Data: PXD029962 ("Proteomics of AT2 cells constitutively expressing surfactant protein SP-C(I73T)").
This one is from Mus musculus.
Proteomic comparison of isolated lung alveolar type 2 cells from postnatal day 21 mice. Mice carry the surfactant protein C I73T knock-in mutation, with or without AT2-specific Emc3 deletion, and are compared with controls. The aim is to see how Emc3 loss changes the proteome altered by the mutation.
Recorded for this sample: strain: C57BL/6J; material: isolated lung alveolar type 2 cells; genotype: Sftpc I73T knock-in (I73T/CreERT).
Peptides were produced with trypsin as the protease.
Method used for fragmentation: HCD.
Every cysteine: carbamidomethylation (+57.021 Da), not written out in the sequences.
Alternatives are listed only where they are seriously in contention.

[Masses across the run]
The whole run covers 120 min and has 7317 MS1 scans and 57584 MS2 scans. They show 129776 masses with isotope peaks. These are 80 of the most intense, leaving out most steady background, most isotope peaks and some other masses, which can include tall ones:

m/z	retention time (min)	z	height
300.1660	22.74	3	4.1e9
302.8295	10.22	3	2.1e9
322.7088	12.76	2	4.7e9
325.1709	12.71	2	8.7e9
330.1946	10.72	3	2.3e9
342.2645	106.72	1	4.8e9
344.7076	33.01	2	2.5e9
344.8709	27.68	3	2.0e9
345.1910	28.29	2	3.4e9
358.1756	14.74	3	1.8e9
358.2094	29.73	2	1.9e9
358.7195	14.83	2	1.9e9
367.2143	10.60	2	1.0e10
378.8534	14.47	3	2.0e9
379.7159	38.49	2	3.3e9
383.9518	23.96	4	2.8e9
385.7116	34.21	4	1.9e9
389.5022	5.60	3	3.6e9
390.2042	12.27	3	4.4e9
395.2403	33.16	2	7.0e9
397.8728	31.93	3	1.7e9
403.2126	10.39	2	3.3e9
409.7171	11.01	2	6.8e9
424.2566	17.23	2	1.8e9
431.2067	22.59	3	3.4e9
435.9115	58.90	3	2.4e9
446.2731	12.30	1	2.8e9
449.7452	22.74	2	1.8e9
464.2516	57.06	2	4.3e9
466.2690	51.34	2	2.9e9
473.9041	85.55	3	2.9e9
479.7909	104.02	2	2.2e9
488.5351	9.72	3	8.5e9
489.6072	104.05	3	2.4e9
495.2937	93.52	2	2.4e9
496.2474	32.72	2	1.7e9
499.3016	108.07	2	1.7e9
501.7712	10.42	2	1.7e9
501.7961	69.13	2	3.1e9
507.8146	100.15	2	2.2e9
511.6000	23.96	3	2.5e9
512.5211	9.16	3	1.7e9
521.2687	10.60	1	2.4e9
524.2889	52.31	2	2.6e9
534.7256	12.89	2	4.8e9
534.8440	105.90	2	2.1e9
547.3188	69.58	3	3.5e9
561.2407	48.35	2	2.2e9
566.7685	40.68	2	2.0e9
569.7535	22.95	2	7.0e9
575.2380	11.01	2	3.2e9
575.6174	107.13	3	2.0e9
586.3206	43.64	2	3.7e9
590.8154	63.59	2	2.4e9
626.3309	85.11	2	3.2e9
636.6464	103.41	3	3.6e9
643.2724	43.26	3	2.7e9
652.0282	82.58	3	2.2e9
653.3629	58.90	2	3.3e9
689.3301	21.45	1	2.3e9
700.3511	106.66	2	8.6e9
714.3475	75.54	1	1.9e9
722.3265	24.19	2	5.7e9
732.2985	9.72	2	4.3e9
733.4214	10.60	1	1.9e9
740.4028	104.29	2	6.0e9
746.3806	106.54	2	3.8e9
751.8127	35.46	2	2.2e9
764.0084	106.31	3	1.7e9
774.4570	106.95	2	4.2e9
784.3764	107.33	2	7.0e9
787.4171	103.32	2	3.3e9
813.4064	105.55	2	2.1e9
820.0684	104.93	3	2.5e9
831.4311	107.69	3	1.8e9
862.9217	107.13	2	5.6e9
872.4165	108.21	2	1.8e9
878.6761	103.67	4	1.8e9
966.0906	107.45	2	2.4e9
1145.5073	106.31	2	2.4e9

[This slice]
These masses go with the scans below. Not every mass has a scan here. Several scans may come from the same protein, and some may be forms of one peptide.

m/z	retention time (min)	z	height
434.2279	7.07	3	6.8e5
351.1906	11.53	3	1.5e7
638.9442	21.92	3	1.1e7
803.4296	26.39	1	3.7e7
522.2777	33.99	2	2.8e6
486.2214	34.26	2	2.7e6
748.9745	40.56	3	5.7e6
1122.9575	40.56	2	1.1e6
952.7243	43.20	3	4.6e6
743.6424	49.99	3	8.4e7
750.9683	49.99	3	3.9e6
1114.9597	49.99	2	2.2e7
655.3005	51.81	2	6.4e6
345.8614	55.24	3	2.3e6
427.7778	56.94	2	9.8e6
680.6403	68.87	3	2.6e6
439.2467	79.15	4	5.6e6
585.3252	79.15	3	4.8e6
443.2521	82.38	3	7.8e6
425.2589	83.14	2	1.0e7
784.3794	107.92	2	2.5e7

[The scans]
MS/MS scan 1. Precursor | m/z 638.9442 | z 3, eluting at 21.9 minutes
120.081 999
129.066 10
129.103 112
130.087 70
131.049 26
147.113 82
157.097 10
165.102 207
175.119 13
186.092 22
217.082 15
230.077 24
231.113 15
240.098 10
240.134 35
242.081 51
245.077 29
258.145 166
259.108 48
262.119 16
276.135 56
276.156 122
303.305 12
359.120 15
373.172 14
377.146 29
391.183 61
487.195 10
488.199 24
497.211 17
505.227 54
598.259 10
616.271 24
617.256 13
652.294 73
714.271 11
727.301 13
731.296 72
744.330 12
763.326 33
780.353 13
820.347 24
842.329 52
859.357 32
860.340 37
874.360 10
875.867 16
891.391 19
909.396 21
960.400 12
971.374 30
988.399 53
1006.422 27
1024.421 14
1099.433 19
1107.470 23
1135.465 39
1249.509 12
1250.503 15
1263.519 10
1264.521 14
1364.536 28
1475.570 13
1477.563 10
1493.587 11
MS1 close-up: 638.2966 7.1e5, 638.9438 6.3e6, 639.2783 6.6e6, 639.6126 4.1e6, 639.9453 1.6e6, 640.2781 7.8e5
Fragment ions: y1+ (147.113) | y2+ (276.156) | y3+ (391.183) | y4+ (505.227) | y5+ (652.294) | y6+ (780.353) | y7+ (909.396) | y8+ (1024.421) | y12++ (763.326) | b2+ (276.135) | b7+ (891.391) | b8+ (1006.422) | b9+ (1135.465) | b10+ (1263.519) | y1-H2O+ (129.103) | y1-NH3+ (130.087) | y2-H2O+ (258.145) | y3-H2O+ (373.172) | y4-NH3+ (488.199) | b2-NH3+ (259.108) | b4-H2O+ (487.195) | a9+ (1107.470) | internal ED-CO (217.082) | internal ND (230.077) | internal ED (245.077) | internal FN (262.119) | internal NDE (359.120) | internal FND (377.146) | F immonium (120.081) | b10+ 13C (1264.521)
Best match: FQNDRTEDEQFNDEK
Posterior probability: 99%
Other candidates: -
Protein: Calcium-binding protein 39 (Cab39, Q06138)

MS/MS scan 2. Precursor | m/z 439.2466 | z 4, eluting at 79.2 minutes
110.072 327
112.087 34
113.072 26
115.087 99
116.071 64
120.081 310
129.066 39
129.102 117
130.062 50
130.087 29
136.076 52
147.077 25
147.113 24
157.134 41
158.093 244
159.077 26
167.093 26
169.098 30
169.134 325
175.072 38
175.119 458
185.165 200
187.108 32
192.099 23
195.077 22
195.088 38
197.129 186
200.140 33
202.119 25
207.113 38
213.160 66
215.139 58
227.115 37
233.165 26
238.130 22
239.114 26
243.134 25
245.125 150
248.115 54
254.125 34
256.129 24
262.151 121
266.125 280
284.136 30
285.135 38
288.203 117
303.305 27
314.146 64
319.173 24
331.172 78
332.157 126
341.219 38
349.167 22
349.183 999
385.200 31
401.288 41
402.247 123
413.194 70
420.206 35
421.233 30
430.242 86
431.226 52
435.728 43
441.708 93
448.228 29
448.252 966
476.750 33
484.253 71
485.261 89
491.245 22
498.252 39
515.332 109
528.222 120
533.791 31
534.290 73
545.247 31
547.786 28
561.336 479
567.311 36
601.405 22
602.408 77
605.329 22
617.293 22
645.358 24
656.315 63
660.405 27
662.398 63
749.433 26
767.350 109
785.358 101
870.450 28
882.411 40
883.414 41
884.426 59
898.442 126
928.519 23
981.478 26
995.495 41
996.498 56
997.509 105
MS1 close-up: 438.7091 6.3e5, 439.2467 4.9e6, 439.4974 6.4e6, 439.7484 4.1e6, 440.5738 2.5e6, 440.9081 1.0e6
Fragment ions: y1+ (175.119) | y2+ (262.151) | y3+ (349.183) | y4+ (448.252) | y5+ (561.336) | y6+ (660.405) | b2+ (129.066) | b3+ (266.125) | b4+ (413.194) | b5+ (528.222) | b6+ (656.315) | b7+ (785.358) | b8+ (898.442) | b9+ (997.509) | b10++ (547.786) | y1-NH3+ (158.093) | y2-NH3+ (245.125) | y3-H2O+ (331.172) | y3-NH3+ (332.157) | y4-H2O+ (430.242) | y4-NH3+ (431.226) | b3-H2O+ (248.115) | b7-H2O+ (767.350) | a3+ (238.130) | a4+ (385.200) | a8+ (870.450) | internal SS-CO (147.077) | internal GH-CO (167.093) | internal VS-H2O (169.098) | internal VP-CO (169.134) | internal SS (175.072) | internal IV-CO (185.165) | internal VS (187.108) | internal GH (195.088) | internal VP (197.129) | internal IV (213.160) | internal EI-CO (215.139) | internal EI (243.134) | internal HF (285.135) | H immonium (110.072) | R-NH3 immonium (112.087) | F immonium (120.081)
Best match: AGHFDKEIVPVLVSSR
Posterior probability: 99%
Other candidates: -
Protein: Acetyl-CoA acetyltransferase, cytosolic (Acat2, Q8CAY6)

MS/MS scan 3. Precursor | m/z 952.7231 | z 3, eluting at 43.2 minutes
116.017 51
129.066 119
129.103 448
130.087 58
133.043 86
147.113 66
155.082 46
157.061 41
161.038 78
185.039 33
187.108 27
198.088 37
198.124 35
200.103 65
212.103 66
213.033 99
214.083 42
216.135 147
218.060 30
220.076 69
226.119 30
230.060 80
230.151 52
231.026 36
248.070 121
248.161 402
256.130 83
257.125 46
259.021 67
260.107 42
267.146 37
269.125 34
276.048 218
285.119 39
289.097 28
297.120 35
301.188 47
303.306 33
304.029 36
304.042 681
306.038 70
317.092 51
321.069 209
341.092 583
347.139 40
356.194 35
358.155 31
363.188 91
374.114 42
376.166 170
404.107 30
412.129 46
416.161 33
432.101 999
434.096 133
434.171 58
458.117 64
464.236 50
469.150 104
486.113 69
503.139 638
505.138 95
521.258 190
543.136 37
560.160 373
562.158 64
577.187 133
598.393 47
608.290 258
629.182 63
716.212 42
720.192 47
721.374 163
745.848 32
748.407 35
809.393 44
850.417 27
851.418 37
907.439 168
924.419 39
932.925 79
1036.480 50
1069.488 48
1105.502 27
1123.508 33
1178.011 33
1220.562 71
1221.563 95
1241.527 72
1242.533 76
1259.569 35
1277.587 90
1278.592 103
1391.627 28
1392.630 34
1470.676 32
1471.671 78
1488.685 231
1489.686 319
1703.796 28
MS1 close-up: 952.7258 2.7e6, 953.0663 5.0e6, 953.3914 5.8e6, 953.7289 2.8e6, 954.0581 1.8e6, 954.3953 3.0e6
Fragment ions: y1+ (147.113) | y2+ (248.161) | y3+ (363.188) | y4+ (464.236) | y5+ (521.258) | y6+ (608.290) | y7+ (721.374) | y8+ (850.417) | y9+ (907.439) | y10+ (1036.480) | y11+ (1123.508) | y12+ (1220.562) | y13+ (1277.587) | y14+ (1391.627) | y15+ (1488.685) | b2+ (321.069) | b3+ (432.101) | b4+ (503.139) | b5+ (560.160) | b6+ (720.192) | y1-H2O+ (129.103) | y1-NH3+ (130.087) | y2-H2O+ (230.151) | y11-H2O+ (1105.502) | y13-H2O+ (1259.569) | y15-H2O+ (1470.676) | b4-NH3+ (486.113) | b5-NH3+ (543.136) | a1+ (133.043) | a3+ (404.107) | internal AG (129.066) | internal GP (155.082) | internal SV (187.108) | internal SK-H2O (198.124) | internal PN (212.103) | internal SK (216.135) | internal GC (218.060) | internal CS-CO (220.076) | internal CS-H2O (230.060) | internal CS (248.070) | internal VC (260.107) | internal PNG (269.125) | internal AGC (289.097) | internal SVC (347.139) | internal CSK-H2O (358.155) | internal CSK (376.166) | internal CSSV (434.171) | y12+ 13C (1221.563) | y13+ 13C (1278.592) | y14+ 13C (1392.630) | y15+ 13C (1489.686)
Best match: CCQ[-17.0265]AGCSSVCSKPNGPSEGELSGTDTK
Posterior probability: 75%
Other candidates: something else (confidence 25%)
Protein: WAP four-disulfide core domain protein 2 (Wfdc2, Q9DAU7), if the peptide is right

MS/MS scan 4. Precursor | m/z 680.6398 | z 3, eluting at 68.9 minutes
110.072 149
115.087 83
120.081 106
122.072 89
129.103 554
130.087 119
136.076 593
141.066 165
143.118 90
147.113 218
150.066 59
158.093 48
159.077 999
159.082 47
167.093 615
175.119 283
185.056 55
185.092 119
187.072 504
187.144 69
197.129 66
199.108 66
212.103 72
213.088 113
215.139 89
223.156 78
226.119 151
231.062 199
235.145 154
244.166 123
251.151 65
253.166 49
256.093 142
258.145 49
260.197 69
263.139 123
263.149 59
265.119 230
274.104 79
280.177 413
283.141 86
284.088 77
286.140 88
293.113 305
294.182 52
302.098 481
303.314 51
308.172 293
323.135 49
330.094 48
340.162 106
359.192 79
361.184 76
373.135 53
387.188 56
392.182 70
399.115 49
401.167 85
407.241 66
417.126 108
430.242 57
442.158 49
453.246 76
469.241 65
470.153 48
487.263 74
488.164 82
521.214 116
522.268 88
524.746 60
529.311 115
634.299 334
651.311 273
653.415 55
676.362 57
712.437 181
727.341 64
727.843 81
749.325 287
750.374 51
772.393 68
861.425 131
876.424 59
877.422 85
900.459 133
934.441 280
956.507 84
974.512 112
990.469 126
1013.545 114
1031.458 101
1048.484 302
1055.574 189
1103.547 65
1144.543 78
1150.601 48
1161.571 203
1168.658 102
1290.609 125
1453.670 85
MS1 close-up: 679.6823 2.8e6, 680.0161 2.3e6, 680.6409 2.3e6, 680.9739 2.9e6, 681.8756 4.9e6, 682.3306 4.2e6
Fragment ions: y1+ (175.119) | y3+ (361.184) | y4+ (521.214) | y5+ (634.299) | y6+ (749.325) | y7+ (877.422) | y8+ (934.441) | y9+ (1048.484) | y9++ (524.746) | y10+ (1161.571) | y11+ (1290.609) | y12+ (1453.670) | y12++ (727.341) | b2+ (187.072) | b3+ (302.098) | b4+ (417.126) | b5+ (488.164) | y1-NH3+ (158.093) | y9-NH3+ (1031.458) | y10-NH3+ (1144.543) | b3-H2O+ (284.088) | b4-H2O+ (399.115) | b5-H2O+ (470.153) | a2+ (159.077) | a3+ (274.104) | internal DAV (286.140) | internal ADDA (373.135) | internal VYE (392.182) | internal DDAV (401.167) | Y immonium (136.076) | y12++ 13C (727.843)
Best match: DADDAVYELNGKDLCGER
Posterior probability: 99%
Other candidates: -
Protein: Serine/arginine-rich splicing factor 4 (Srsf4, Q8VE97)

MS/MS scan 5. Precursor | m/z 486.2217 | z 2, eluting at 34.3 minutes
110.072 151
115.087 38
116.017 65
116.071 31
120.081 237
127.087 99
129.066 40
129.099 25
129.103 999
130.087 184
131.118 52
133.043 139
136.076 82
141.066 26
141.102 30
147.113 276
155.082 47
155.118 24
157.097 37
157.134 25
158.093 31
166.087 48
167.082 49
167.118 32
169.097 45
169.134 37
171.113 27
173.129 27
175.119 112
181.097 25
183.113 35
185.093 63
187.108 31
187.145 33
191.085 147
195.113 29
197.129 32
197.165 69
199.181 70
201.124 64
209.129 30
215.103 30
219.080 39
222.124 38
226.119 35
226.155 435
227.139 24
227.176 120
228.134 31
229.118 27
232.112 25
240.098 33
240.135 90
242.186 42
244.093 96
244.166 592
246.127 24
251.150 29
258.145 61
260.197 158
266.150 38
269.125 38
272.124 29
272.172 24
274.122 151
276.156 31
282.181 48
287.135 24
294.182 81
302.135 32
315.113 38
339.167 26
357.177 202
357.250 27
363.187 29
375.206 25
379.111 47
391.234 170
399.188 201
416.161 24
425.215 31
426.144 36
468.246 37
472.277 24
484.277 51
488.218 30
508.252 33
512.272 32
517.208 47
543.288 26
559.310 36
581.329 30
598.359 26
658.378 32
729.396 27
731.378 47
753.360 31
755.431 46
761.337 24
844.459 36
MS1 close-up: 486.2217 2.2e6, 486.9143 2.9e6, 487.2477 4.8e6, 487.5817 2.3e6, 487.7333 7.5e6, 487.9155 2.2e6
Fragment ions: y1+ (166.087) | y2+ (294.182) | y3+ (391.234) | y6+ (753.360) | b2+ (219.080) | b3+ (379.111) | b2-CH4SO+ (155.082) | b3-CH4SO+ (315.113) | b4-CH4SO+ (416.161) | b5-CH4SO+ (517.208) | a2+ (191.085) | F immonium (120.081) | C(cam) immonium (133.043)
Best match: M[+15.9949]ACTTPKF
Posterior probability: 90%
Other candidates: -
Protein: WAP four-disulfide core domain protein 2 (Wfdc2, Q9DAU7)

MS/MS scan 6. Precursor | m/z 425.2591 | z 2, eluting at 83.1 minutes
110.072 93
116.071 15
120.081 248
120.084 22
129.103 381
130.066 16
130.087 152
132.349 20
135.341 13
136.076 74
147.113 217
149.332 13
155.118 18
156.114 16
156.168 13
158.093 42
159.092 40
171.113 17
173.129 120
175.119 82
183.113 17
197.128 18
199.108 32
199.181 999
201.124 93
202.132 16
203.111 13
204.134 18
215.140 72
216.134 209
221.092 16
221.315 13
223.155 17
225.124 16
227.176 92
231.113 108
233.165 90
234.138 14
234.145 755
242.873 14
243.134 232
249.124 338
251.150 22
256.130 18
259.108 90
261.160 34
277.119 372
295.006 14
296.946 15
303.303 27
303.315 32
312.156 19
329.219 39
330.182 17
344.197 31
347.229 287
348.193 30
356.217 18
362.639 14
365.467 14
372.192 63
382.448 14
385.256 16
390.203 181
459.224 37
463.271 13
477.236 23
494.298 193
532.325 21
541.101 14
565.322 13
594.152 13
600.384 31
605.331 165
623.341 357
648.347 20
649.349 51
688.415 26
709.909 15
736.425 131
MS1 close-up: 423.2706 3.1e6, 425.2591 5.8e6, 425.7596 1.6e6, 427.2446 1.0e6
Fragment ions: y1+ (147.113) | y2+ (234.145) | y3+ (347.229) | y4+ (494.298) | y5+ (623.341) | y6+ (736.425) | b2+ (227.176) | b3+ (356.217) | y1-H2O+ (129.103) | y1-NH3+ (130.087) | y2-H2O+ (216.134) | y3-H2O+ (329.219) | y5-H2O+ (605.331) | a2+ (199.181) | internal LS-CO (173.129) | internal LS-H2O (183.113) | internal LS (201.124) | internal IE-CO (215.140) | internal IE-H2O (225.124) | internal FL-CO (233.165) | internal IE (243.134) | internal EF-CO (249.124) | internal EF-H2O (259.108) | internal FL (261.160) | internal EF (277.119) | internal FLS-H2O (330.182) | internal FLS (348.193) | internal IEF-H2O (372.192) | internal IEF (390.203) | internal EFLS (477.236) | F immonium (120.081)
Best match: LIEFLSK
Posterior probability: 65%
Other candidates: ILEFLSK (confidence 25%)
Leucine and isoleucine cannot be told apart here.
Protein: Calcium-binding protein 39 (Cab39, Q06138) (or a close relative)

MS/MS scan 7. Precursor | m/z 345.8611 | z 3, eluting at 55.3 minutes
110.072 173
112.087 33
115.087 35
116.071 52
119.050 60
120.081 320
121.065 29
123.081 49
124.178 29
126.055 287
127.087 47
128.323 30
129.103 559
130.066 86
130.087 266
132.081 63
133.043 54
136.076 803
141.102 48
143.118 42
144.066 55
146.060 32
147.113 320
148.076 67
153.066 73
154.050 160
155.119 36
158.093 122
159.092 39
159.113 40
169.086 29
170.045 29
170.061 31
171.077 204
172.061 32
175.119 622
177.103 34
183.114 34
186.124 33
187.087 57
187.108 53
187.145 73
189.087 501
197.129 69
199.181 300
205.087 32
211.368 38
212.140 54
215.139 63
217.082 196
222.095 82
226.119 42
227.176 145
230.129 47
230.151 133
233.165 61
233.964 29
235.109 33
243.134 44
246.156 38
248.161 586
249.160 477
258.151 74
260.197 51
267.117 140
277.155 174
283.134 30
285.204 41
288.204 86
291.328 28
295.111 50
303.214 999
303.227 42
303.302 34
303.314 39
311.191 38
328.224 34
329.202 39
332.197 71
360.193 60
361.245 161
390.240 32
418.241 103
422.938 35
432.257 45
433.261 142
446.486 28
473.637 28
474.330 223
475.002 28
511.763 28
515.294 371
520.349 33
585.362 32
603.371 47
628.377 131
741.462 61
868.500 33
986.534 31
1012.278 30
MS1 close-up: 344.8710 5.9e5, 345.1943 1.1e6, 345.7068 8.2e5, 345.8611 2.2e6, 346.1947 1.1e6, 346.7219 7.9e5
Fragment ions: y1+ (175.119) | y2+ (303.214) | y3+ (418.241) | y4+ (515.294) | y4++ (258.151) | y5+ (628.377) | y6+ (741.462) | b2+ (295.111) | y1-NH3+ (158.093) | y2-H2O+ (285.204) | a2+ (267.117) | internal YLL (390.240) | R-NH3 immonium (112.087) | Y immonium (136.076)
Best match: MYLLPDKR
Posterior probability: 99%
Other candidates: -
Protein: Extended synaptotagmin-2 (Esyt2, Q3TZZ7)

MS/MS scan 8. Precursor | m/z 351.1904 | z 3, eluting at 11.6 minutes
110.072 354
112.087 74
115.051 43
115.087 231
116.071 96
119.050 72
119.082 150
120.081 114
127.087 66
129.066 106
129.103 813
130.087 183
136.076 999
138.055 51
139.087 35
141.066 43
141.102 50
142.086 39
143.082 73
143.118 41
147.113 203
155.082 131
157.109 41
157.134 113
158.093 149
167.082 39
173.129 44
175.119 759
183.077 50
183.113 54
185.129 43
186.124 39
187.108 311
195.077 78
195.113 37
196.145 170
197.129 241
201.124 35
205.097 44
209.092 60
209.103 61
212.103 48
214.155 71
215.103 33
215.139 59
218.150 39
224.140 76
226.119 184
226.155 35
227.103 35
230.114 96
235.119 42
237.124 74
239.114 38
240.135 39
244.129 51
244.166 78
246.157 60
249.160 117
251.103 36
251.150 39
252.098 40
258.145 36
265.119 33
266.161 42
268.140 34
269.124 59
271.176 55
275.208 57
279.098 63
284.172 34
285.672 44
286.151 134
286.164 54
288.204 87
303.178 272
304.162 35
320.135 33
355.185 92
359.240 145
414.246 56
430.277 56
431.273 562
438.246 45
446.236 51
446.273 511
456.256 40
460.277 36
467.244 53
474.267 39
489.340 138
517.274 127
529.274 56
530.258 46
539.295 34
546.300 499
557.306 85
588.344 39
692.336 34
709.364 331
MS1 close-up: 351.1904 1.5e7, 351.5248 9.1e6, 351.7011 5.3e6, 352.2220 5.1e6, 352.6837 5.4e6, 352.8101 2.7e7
Fragment ions: y1+ (175.119) | y2+ (303.178) | y3+ (431.273) | y4+ (546.300) | y5+ (709.364) | y5++ (355.185) | y5+++ (237.124) | b2+ (230.114) | y1-H2O+ (157.109) | y1-NH3+ (158.093) | y2-NH3+ (286.151) | y3-NH3+ (414.246) | y4-NH3+ (529.274) | y5-NH3+ (692.336) | y7-NH3++ (467.244) | b2-H2O+ (212.103) | R-NH3 immonium (112.087) | Y immonium (136.076)
Best match: TQLYDKQR
Posterior probability: 99%
Other candidates: -
Protein: Transmembrane emp24 domain-containing protein 9 (Tmed9, Q99KF1)

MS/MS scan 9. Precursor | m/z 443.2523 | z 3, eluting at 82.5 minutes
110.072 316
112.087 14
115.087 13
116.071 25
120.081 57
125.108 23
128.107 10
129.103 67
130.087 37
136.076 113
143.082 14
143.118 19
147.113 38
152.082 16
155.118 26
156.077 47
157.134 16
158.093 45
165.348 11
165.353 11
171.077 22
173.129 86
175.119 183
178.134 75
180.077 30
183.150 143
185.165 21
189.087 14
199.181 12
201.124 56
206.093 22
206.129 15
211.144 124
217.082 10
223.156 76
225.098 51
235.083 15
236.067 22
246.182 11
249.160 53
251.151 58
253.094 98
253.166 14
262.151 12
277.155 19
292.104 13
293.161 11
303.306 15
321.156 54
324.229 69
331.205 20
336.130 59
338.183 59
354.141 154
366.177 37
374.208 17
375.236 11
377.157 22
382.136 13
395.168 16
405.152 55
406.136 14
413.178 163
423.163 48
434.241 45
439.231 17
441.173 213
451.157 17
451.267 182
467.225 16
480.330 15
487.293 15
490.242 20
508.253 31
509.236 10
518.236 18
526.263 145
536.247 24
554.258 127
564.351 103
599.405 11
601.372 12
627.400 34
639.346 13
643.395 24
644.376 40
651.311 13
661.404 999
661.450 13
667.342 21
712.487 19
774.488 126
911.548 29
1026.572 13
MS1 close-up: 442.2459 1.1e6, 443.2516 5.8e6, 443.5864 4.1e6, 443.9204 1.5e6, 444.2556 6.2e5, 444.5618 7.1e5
Fragment ions: y1+ (175.119) | y2+ (338.183) | y3+ (451.267) | y4+ (564.351) | y5+ (661.404) | y5++ (331.205) | y6+ (774.488) | y7+ (911.548) | y8+ (1026.572) | b2+ (201.124) | b5+ (554.258) | b6+ (667.342) | y1-NH3+ (158.093) | y2-NH3+ (321.156) | y3-NH3+ (434.241) | y5-NH3+ (644.376) | b5-H2O+ (536.247) | a2+ (173.129) | a5+ (526.263) | a6+ (639.346) | internal ST-H2O (171.077) | internal IP-CO (183.150) | internal ST (189.087) | internal IP (211.144) | internal TD (217.082) | internal HI-CO (223.156) | internal DH-CO (225.098) | internal LY-CO (249.160) | internal HI (251.151) | internal DH (253.094) | internal LY (277.155) | internal IPI (324.229) | internal TDH-H2O (336.130) | internal TDH (354.141) | internal DHI (366.177) | internal STDH (441.173) | internal TDHI (467.225) | internal PILY (487.293) | H immonium (110.072) | R-NH3 immonium (112.087) | Y immonium (136.076)
Best match: LSTDHIPILYR
Posterior probability: 99%
Other candidates: -
Protein: Glutamine--fructose-6-phosphate aminotransferase [isomerizing] 1 (Gfpt1, P47856)

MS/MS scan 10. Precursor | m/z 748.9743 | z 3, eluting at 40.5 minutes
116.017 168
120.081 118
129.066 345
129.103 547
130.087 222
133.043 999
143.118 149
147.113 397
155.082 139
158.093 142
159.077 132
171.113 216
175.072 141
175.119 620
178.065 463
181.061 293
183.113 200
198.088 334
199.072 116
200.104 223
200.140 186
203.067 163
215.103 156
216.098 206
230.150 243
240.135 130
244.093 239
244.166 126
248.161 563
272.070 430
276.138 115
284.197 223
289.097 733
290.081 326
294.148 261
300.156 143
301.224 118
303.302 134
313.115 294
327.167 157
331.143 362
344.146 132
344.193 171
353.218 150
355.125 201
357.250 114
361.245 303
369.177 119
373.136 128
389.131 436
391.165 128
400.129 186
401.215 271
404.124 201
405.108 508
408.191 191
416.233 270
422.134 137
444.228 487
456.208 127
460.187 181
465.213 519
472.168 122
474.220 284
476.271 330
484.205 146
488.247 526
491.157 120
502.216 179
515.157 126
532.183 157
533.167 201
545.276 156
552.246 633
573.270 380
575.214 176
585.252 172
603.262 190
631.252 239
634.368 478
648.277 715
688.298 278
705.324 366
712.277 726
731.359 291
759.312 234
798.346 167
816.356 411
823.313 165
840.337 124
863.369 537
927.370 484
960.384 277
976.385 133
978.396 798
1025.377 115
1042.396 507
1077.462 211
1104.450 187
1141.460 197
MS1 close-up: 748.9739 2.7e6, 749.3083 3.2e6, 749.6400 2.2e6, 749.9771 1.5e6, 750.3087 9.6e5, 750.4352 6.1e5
Fragment ions: y1+ (147.113) | y2+ (294.148) | y3+ (408.191) | y4+ (465.213) | y5+ (552.246) | y6+ (712.277) | y7+ (840.337) | y8+ (927.370) | y9+ (1042.396) | y10+ (1141.460) | b2+ (171.113) | b3+ (284.197) | b4+ (444.228) | b5+ (573.270) | b6+ (688.298) | b7+ (816.356) | b8+ (976.385) | b9+ (1104.450) | y1-H2O+ (129.103) | y1-NH3+ (130.087) | y2-CH4SO+ (230.150) | y2-H2O+ (276.138) | y3-CH4SO+ (344.193) | y3-NH3+ (391.165) | y4-CH4SO+ (401.215) | y5-CH4SO+ (488.247) | y6-CH4SO+ (648.277) | y7-NH3+ (823.313) | y8-CH4SO+ (863.369) | y9-CH4SO+ (978.396) | y9-NH3+ (1025.377) | y10-CH4SO+ (1077.462) | b7-H2O+ (798.346) | a2+ (143.118) | a4+ (416.233) | a5+ (545.276) | internal GLC (331.143) | internal EDQ-H2O (355.125) | internal EDQ (373.136) | internal DQC (404.124) | internal CED (405.108) | internal GLCE (460.187) | internal DSQC (491.157) | internal DQCQ (532.183) | internal CEDQ (533.167) | C(cam) immonium (133.043)
Best match: LGLCEDQCQVDSQCSGNM[+15.9949]K
Posterior probability: 99%
Other candidates: -
Protein: WAP four-disulfide core domain protein 2 (Wfdc2, Q9DAU7)

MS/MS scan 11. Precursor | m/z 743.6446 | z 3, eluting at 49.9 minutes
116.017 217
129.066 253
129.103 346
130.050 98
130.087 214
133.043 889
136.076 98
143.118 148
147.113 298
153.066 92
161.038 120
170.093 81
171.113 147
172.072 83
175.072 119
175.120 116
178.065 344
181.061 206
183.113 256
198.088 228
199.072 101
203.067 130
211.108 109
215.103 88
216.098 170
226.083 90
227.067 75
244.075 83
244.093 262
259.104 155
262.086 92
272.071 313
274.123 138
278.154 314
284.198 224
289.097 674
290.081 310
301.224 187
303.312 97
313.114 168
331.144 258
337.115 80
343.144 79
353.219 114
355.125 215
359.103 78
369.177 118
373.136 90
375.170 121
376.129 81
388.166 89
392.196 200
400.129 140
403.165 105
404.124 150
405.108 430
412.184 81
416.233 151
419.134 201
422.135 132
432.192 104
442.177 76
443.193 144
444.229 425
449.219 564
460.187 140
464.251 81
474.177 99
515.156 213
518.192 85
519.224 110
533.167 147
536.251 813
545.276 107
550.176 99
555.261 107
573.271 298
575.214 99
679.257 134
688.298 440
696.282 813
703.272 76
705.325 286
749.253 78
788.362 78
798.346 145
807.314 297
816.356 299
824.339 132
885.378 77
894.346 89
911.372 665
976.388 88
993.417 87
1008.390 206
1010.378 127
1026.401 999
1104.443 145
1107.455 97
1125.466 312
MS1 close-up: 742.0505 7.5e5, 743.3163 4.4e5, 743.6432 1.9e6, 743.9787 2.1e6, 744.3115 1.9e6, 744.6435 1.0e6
Relative to scan 10, this peptide measures about 15.99 Da lighter. Recurring here: that scan's b3+, b4+, b5+, b6+, b7+, b8+, b9+ and y1+. Moved by the same mass: scan 10's y2+ to 278.154, y3+ to 392.196, y4+ to 449.219, y5+ to 536.251, y6+ to 696.282.
Fragment ions: y1+ (147.113) | y2+ (278.154) | y3+ (392.196) | y4+ (449.219) | y5+ (536.251) | y6+ (696.282) | y7+ (824.339) | y8+ (911.372) | y9+ (1026.401) | y10+ (1125.466) | b2+ (171.113) | b3+ (284.198) | b4+ (444.229) | b5+ (573.271) | b6+ (688.298) | b7+ (816.356) | b8+ (976.388) | b9+ (1104.443) | y1-H2O+ (129.103) | y1-NH3+ (130.087) | y3-NH3+ (375.170) | y4-NH3+ (432.192) | y5-NH3+ (519.224) | y6-NH3+ (679.257) | y7-NH3+ (807.314) | y8-NH3+ (894.346) | y9-H2O+ (1008.390) | y10-H2O+ (1107.455) | b5-H2O+ (555.261) | b7-H2O+ (798.346) | a2+ (143.118) | a4+ (416.233) | a5+ (545.276) | a7+ (788.362) | internal GN (172.072) | internal DS-CO (175.072) | internal SQ-H2O (198.088) | internal DS (203.067) | internal VD (215.103) | internal SQ (216.098) | internal DQ (244.093) | internal SGN (259.104) | internal CE-CO (262.086) | internal CE-H2O (272.071) | internal LC (274.123) | internal QC (289.097) | internal CE (290.081) | internal GLC (331.144) | internal EDQ-H2O (355.125) | internal EDQ (373.136) | internal SQC (376.129) | internal CQV (388.166) | internal LCE (403.165) | internal DQC (404.124) | internal CED (405.108) | internal CSGN (419.134) | internal GLCE (460.187) | internal LCED (518.192) | internal CEDQ (533.167) | C(cam) immonium (133.043)
Best match: LGLCEDQCQVDSQCSGNMK
Posterior probability: 99%
Other candidates: -
Protein: WAP four-disulfide core domain protein 2 (Wfdc2, Q9DAU7)

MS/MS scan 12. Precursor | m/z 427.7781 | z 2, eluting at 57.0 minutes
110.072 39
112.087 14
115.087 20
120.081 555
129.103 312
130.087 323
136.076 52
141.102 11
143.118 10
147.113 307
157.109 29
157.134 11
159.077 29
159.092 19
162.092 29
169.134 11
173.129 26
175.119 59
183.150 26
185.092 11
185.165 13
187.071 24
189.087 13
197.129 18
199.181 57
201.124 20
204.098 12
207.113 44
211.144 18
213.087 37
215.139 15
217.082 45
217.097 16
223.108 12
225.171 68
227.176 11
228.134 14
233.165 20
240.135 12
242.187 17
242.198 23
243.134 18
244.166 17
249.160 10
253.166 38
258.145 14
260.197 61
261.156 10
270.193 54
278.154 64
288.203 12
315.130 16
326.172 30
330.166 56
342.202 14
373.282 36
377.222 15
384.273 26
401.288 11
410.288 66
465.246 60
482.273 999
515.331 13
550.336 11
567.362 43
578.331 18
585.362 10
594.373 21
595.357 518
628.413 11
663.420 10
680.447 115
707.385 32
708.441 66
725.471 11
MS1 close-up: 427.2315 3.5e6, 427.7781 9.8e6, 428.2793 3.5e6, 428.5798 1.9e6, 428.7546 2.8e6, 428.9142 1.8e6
Fragment ions: y1+ (147.113) | y2+ (260.197) | y3+ (373.282) | y5+ (585.362) | b2+ (270.193) | b4+ (482.273) | b5+ (595.357) | b6+ (708.441) | y1-H2O+ (129.103) | y1-NH3+ (130.087) | y2-H2O+ (242.187) | b2-NH3+ (253.166) | b4-NH3+ (465.246) | b5-NH3+ (578.331) | a2+ (242.198) | a5+ (567.362) | a6+ (680.447) | internal LP-CO (183.150) | internal PD-CO (185.092) | internal LI-CO (199.181) | internal LP (211.144) | internal PD (213.087) | internal LI (227.176) | internal LPD (326.172) | internal DLI (342.202) | R-NH3 immonium (112.087)
Best match: RLPDLIK
Posterior probability: 35%
Other candidates: something else (confidence 65%)
Protein: Glutamine--fructose-6-phosphate aminotransferase [isomerizing] 1 (Gfpt1, P47856), if the peptide is right

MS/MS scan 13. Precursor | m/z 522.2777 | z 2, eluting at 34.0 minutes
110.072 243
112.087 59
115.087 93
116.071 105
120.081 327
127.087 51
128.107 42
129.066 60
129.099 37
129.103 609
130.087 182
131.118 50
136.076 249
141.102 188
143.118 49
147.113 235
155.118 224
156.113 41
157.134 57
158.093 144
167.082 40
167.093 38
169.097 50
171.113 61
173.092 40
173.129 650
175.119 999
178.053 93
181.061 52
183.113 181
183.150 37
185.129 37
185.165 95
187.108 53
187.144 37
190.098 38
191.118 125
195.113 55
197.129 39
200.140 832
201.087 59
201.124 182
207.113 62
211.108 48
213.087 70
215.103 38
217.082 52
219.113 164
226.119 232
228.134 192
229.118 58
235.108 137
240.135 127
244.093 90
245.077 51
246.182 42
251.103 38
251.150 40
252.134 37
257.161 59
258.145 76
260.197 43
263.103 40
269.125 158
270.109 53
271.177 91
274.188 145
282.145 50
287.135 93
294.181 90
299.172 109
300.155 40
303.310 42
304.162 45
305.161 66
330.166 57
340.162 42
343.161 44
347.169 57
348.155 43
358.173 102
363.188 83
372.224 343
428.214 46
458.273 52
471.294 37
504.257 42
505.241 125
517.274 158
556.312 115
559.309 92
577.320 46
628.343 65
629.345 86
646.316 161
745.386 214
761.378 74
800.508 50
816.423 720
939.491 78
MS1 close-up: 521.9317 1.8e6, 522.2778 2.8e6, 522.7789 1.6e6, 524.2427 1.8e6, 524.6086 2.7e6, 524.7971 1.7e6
Fragment ions: y1+ (175.119) | y2+ (274.188) | y4+ (517.274) | y5+ (646.316) | y6+ (745.386) | y7+ (816.423) | b2+ (228.134) | b3+ (299.172) | y1-NH3+ (158.093) | y2-NH3+ (257.161) | b2-NH3+ (211.108) | b3-NH3+ (282.145) | a2+ (200.140) | a3+ (271.177) | internal AVE (300.155) | internal VEN (343.161) | R-NH3 immonium (112.087)
Best match: NIAVENEVR
Posterior probability: 99%
Other candidates: -
Protein: Ashwin (Q922M7)

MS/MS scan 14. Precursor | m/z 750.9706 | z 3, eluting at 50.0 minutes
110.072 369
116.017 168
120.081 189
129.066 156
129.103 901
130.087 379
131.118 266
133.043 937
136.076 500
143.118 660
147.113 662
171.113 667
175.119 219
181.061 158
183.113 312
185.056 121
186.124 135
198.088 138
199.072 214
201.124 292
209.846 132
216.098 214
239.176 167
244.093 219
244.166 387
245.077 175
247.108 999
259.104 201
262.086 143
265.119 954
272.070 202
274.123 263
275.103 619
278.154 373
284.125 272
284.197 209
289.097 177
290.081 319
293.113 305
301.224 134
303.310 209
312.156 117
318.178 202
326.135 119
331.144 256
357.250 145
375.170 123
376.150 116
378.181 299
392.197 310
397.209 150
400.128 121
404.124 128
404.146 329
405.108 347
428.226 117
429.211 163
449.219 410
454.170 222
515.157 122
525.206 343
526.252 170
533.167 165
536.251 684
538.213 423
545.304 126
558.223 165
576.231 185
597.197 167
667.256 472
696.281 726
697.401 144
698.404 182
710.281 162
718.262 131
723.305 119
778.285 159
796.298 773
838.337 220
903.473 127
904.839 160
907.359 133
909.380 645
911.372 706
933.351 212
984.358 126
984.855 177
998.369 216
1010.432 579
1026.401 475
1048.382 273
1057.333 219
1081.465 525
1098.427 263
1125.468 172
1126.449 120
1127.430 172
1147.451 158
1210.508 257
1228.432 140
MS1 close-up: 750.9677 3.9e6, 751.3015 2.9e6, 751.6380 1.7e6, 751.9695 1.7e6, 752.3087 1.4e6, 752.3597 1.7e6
Compared with scan 11, the neutral mass is about 21.98 Da heavier. Recurring here: that scan's y2+, y3+, y4+, y5+, y6+, y8+, y9+ and y10+. Shifted by that mass: scan 11's b6+ to 710.281, b7+ to 838.337, b8+ to 998.369.
Fragment ions: y1+ (147.113) | y2+ (278.154) | y3+ (392.197) | y4+ (449.219) | y5+ (536.251) | y6+ (696.281) | y8+ (911.372) | y9+ (1026.401) | y10+ (1125.468) | y16++ (984.358) | b2+ (171.113) | b3+ (284.197) | b6+ (710.281) | b7+ (838.337) | b8+ (998.369) | y1-H2O+ (129.103) | y1-NH3+ (130.087) | y3-NH3+ (375.170) | a2+ (143.118) | internal SGN (259.104) | internal GLC (331.144) | internal DQC (404.124) | C(cam) immonium (133.043) | y16++ 13C (984.855)
Best match: LGLCEDQCQVDSQCSGNMK and a sodium ion in place of a proton (+21.982 Da), position not fixed by the fragments
Posterior probability: 90%
Other candidates: -
Protein: WAP four-disulfide core domain protein 2 (Wfdc2, Q9DAU7)

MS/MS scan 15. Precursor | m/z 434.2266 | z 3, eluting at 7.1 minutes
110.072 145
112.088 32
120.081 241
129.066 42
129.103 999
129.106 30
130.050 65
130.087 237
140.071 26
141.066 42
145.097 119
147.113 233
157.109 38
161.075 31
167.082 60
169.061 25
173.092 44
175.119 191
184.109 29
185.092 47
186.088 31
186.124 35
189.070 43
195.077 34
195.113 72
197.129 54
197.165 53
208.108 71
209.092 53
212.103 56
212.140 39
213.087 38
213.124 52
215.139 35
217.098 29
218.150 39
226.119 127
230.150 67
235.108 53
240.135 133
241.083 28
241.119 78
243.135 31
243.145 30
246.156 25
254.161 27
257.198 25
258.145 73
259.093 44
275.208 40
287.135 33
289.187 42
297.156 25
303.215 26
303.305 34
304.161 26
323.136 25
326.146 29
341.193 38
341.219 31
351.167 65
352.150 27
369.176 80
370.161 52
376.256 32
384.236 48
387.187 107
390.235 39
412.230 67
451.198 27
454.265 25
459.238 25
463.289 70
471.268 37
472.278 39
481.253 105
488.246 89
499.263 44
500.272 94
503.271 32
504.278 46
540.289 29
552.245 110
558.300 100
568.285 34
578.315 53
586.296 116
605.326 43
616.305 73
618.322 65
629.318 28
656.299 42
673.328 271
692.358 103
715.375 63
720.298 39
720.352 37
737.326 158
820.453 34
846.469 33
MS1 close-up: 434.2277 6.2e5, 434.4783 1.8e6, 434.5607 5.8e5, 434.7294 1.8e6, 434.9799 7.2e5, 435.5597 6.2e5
Fragment ions: y1+ (147.113) | y2+ (218.150) | y3+ (289.187) | y3++ (145.097) | y4+ (390.235) | y5+ (504.278) | y6+ (618.322) | y7+ (715.375) | b2+ (254.161) | b3+ (341.193) | b4+ (412.230) | b5+ (499.263) | b6+ (586.296) | y1-H2O+ (129.103) | y1-NH3+ (130.087) | b5-H2O+ (481.253) | b6-H2O+ (568.285) | a4+ (384.236) | a5+ (471.268) | a6+ (558.300) | R-NH3 immonium (112.088)
Best match: RPSASSPNNTAAK
Posterior probability: 99%
Other candidates: -
Protein: Lysine-specific demethylase PHF2 (Phf2, Q9WTU0)

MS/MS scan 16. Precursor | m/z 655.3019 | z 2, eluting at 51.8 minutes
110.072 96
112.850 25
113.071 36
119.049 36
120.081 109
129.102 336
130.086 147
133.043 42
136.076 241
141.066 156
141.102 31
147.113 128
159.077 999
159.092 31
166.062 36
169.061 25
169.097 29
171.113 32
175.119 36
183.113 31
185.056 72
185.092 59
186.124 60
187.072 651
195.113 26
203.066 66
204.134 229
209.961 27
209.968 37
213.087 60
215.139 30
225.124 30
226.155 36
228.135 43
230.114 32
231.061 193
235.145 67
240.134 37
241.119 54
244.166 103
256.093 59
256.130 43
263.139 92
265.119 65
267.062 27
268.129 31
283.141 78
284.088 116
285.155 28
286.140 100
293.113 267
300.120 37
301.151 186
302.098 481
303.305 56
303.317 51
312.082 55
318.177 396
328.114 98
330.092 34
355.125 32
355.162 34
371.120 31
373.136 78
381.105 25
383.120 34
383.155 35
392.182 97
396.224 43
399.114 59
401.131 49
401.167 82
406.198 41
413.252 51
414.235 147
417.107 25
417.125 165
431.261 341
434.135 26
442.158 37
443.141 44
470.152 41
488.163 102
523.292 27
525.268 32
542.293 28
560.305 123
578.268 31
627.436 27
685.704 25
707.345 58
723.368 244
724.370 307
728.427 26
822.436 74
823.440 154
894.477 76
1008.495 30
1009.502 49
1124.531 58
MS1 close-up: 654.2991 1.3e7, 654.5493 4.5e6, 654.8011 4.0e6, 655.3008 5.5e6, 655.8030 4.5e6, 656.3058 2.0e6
Compared with scan 4, this peptide measures about 730.31 Da lighter. The peaks in common include scan 4's b2+, b3+, b4+ and b5+. Shifted by that mass: that scan's y7+ to 147.113 (y1+ here), y8+ to 204.134 (y2+ here), y9+ to 318.177 (y3+ here), y10+ to 431.261 (y4+ here), y11+ to 560.305 (y5+ here).
Fragment ions: y1+ (147.113) | y2+ (204.134) | y3+ (318.177) | y4+ (431.261) | y5+ (560.305) | y6+ (723.368) | y7+ (822.436) | y9+ (1008.495) | b2+ (187.072) | b3+ (302.098) | b4+ (417.125) | b5+ (488.163) | y1-H2O+ (129.102) | y1-NH3+ (130.086) | y2-H2O+ (186.124) | y3-NH3+ (301.151) | y4-H2O+ (413.252) | y4-NH3+ (414.235) | y5-H2O+ (542.293) | b2-H2O+ (169.061) | b3-H2O+ (284.088) | b4-H2O+ (399.114) | b5-H2O+ (470.152) | a2+ (159.077) | internal AV (171.113) | internal DD-CO (203.066) | internal LN (228.135) | internal DD (231.061) | internal VY-CO (235.145) | internal VY (263.139) | internal YE-CO (265.119) | internal LNG (285.155) | internal DAV (286.140) | internal YE (293.113) | internal ADDA (373.136) | internal VYE (392.182) | internal DDAV (401.167) | internal YEL (406.198) | Y immonium (136.076)
Best match: DADDAVYELNGK
Posterior probability: 99%
Other candidates: -
Protein: Serine/arginine-rich splicing factor 4 (Srsf4, Q8VE97)

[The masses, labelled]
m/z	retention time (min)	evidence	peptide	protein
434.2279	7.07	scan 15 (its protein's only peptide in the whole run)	RPSASSPNNTAAK	Phf2 (rests on one peptide)
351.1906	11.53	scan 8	TQLYDKQR	Tmed9
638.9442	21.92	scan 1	FQNDRTEDEQFNDEK	Cab39
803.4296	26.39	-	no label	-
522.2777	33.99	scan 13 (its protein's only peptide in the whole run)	NIAVENEVR	Ashwin (Q922M7) (rests on one peptide)
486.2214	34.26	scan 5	M[+15.9949]ACTTPKF	Wfdc2
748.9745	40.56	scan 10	LGLCEDQCQVDSQCSGNM[+15.9949]K	Wfdc2
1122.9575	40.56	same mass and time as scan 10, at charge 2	LGLCEDQCQVDSQCSGNM[+15.9949]K	Wfdc2
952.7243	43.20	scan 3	CCQ[-17.0265]AGCSSVCSKPNGPSEGELSGTDTK (uncertain)	Wfdc2, if the peptide is right
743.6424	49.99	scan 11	LGLCEDQCQVDSQCSGNMK	Wfdc2
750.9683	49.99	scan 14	LGLCEDQCQVDSQCSGNMK with a sodium ion in place of a proton (+21.982 Da) (unlocalised)	Wfdc2
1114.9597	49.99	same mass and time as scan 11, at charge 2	LGLCEDQCQVDSQCSGNMK	Wfdc2
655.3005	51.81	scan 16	DADDAVYELNGK	Srsf4
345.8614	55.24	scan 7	MYLLPDKR	Esyt2
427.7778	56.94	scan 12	RLPDLIK (only a guess)	Gfpt1, if the peptide is right
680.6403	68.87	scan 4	DADDAVYELNGKDLCGER	Srsf4
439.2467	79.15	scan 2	AGHFDKEIVPVLVSSR	Acat2
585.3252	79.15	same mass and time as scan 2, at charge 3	AGHFDKEIVPVLVSSR	Acat2
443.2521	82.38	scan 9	LSTDHIPILYR	Gfpt1
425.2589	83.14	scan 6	LIEFLSK (I or L uncertain)	Cab39 (or a close relative)
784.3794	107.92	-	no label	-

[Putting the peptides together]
- Scans 1 and 6: 2 peptides of Calcium-binding protein 39 (Cab39, Q06138). These scans cover residues 302-323 of its 341 residues. 1 of the peptides could also come from a close relative.
- Scans 4 and 16: 2 peptides of Serine/arginine-rich splicing factor 4 (Srsf4, Q8VE97). These scans cover residues 47-64 of its 489 residues.
- Scans 5, 10, 11 and 14: 2 peptides of WAP four-disulfide core domain protein 2 (Wfdc2, Q9DAU7). These scans cover residues 140-158 and 167-174 of its 174 residues. Scan 3 may belong here too.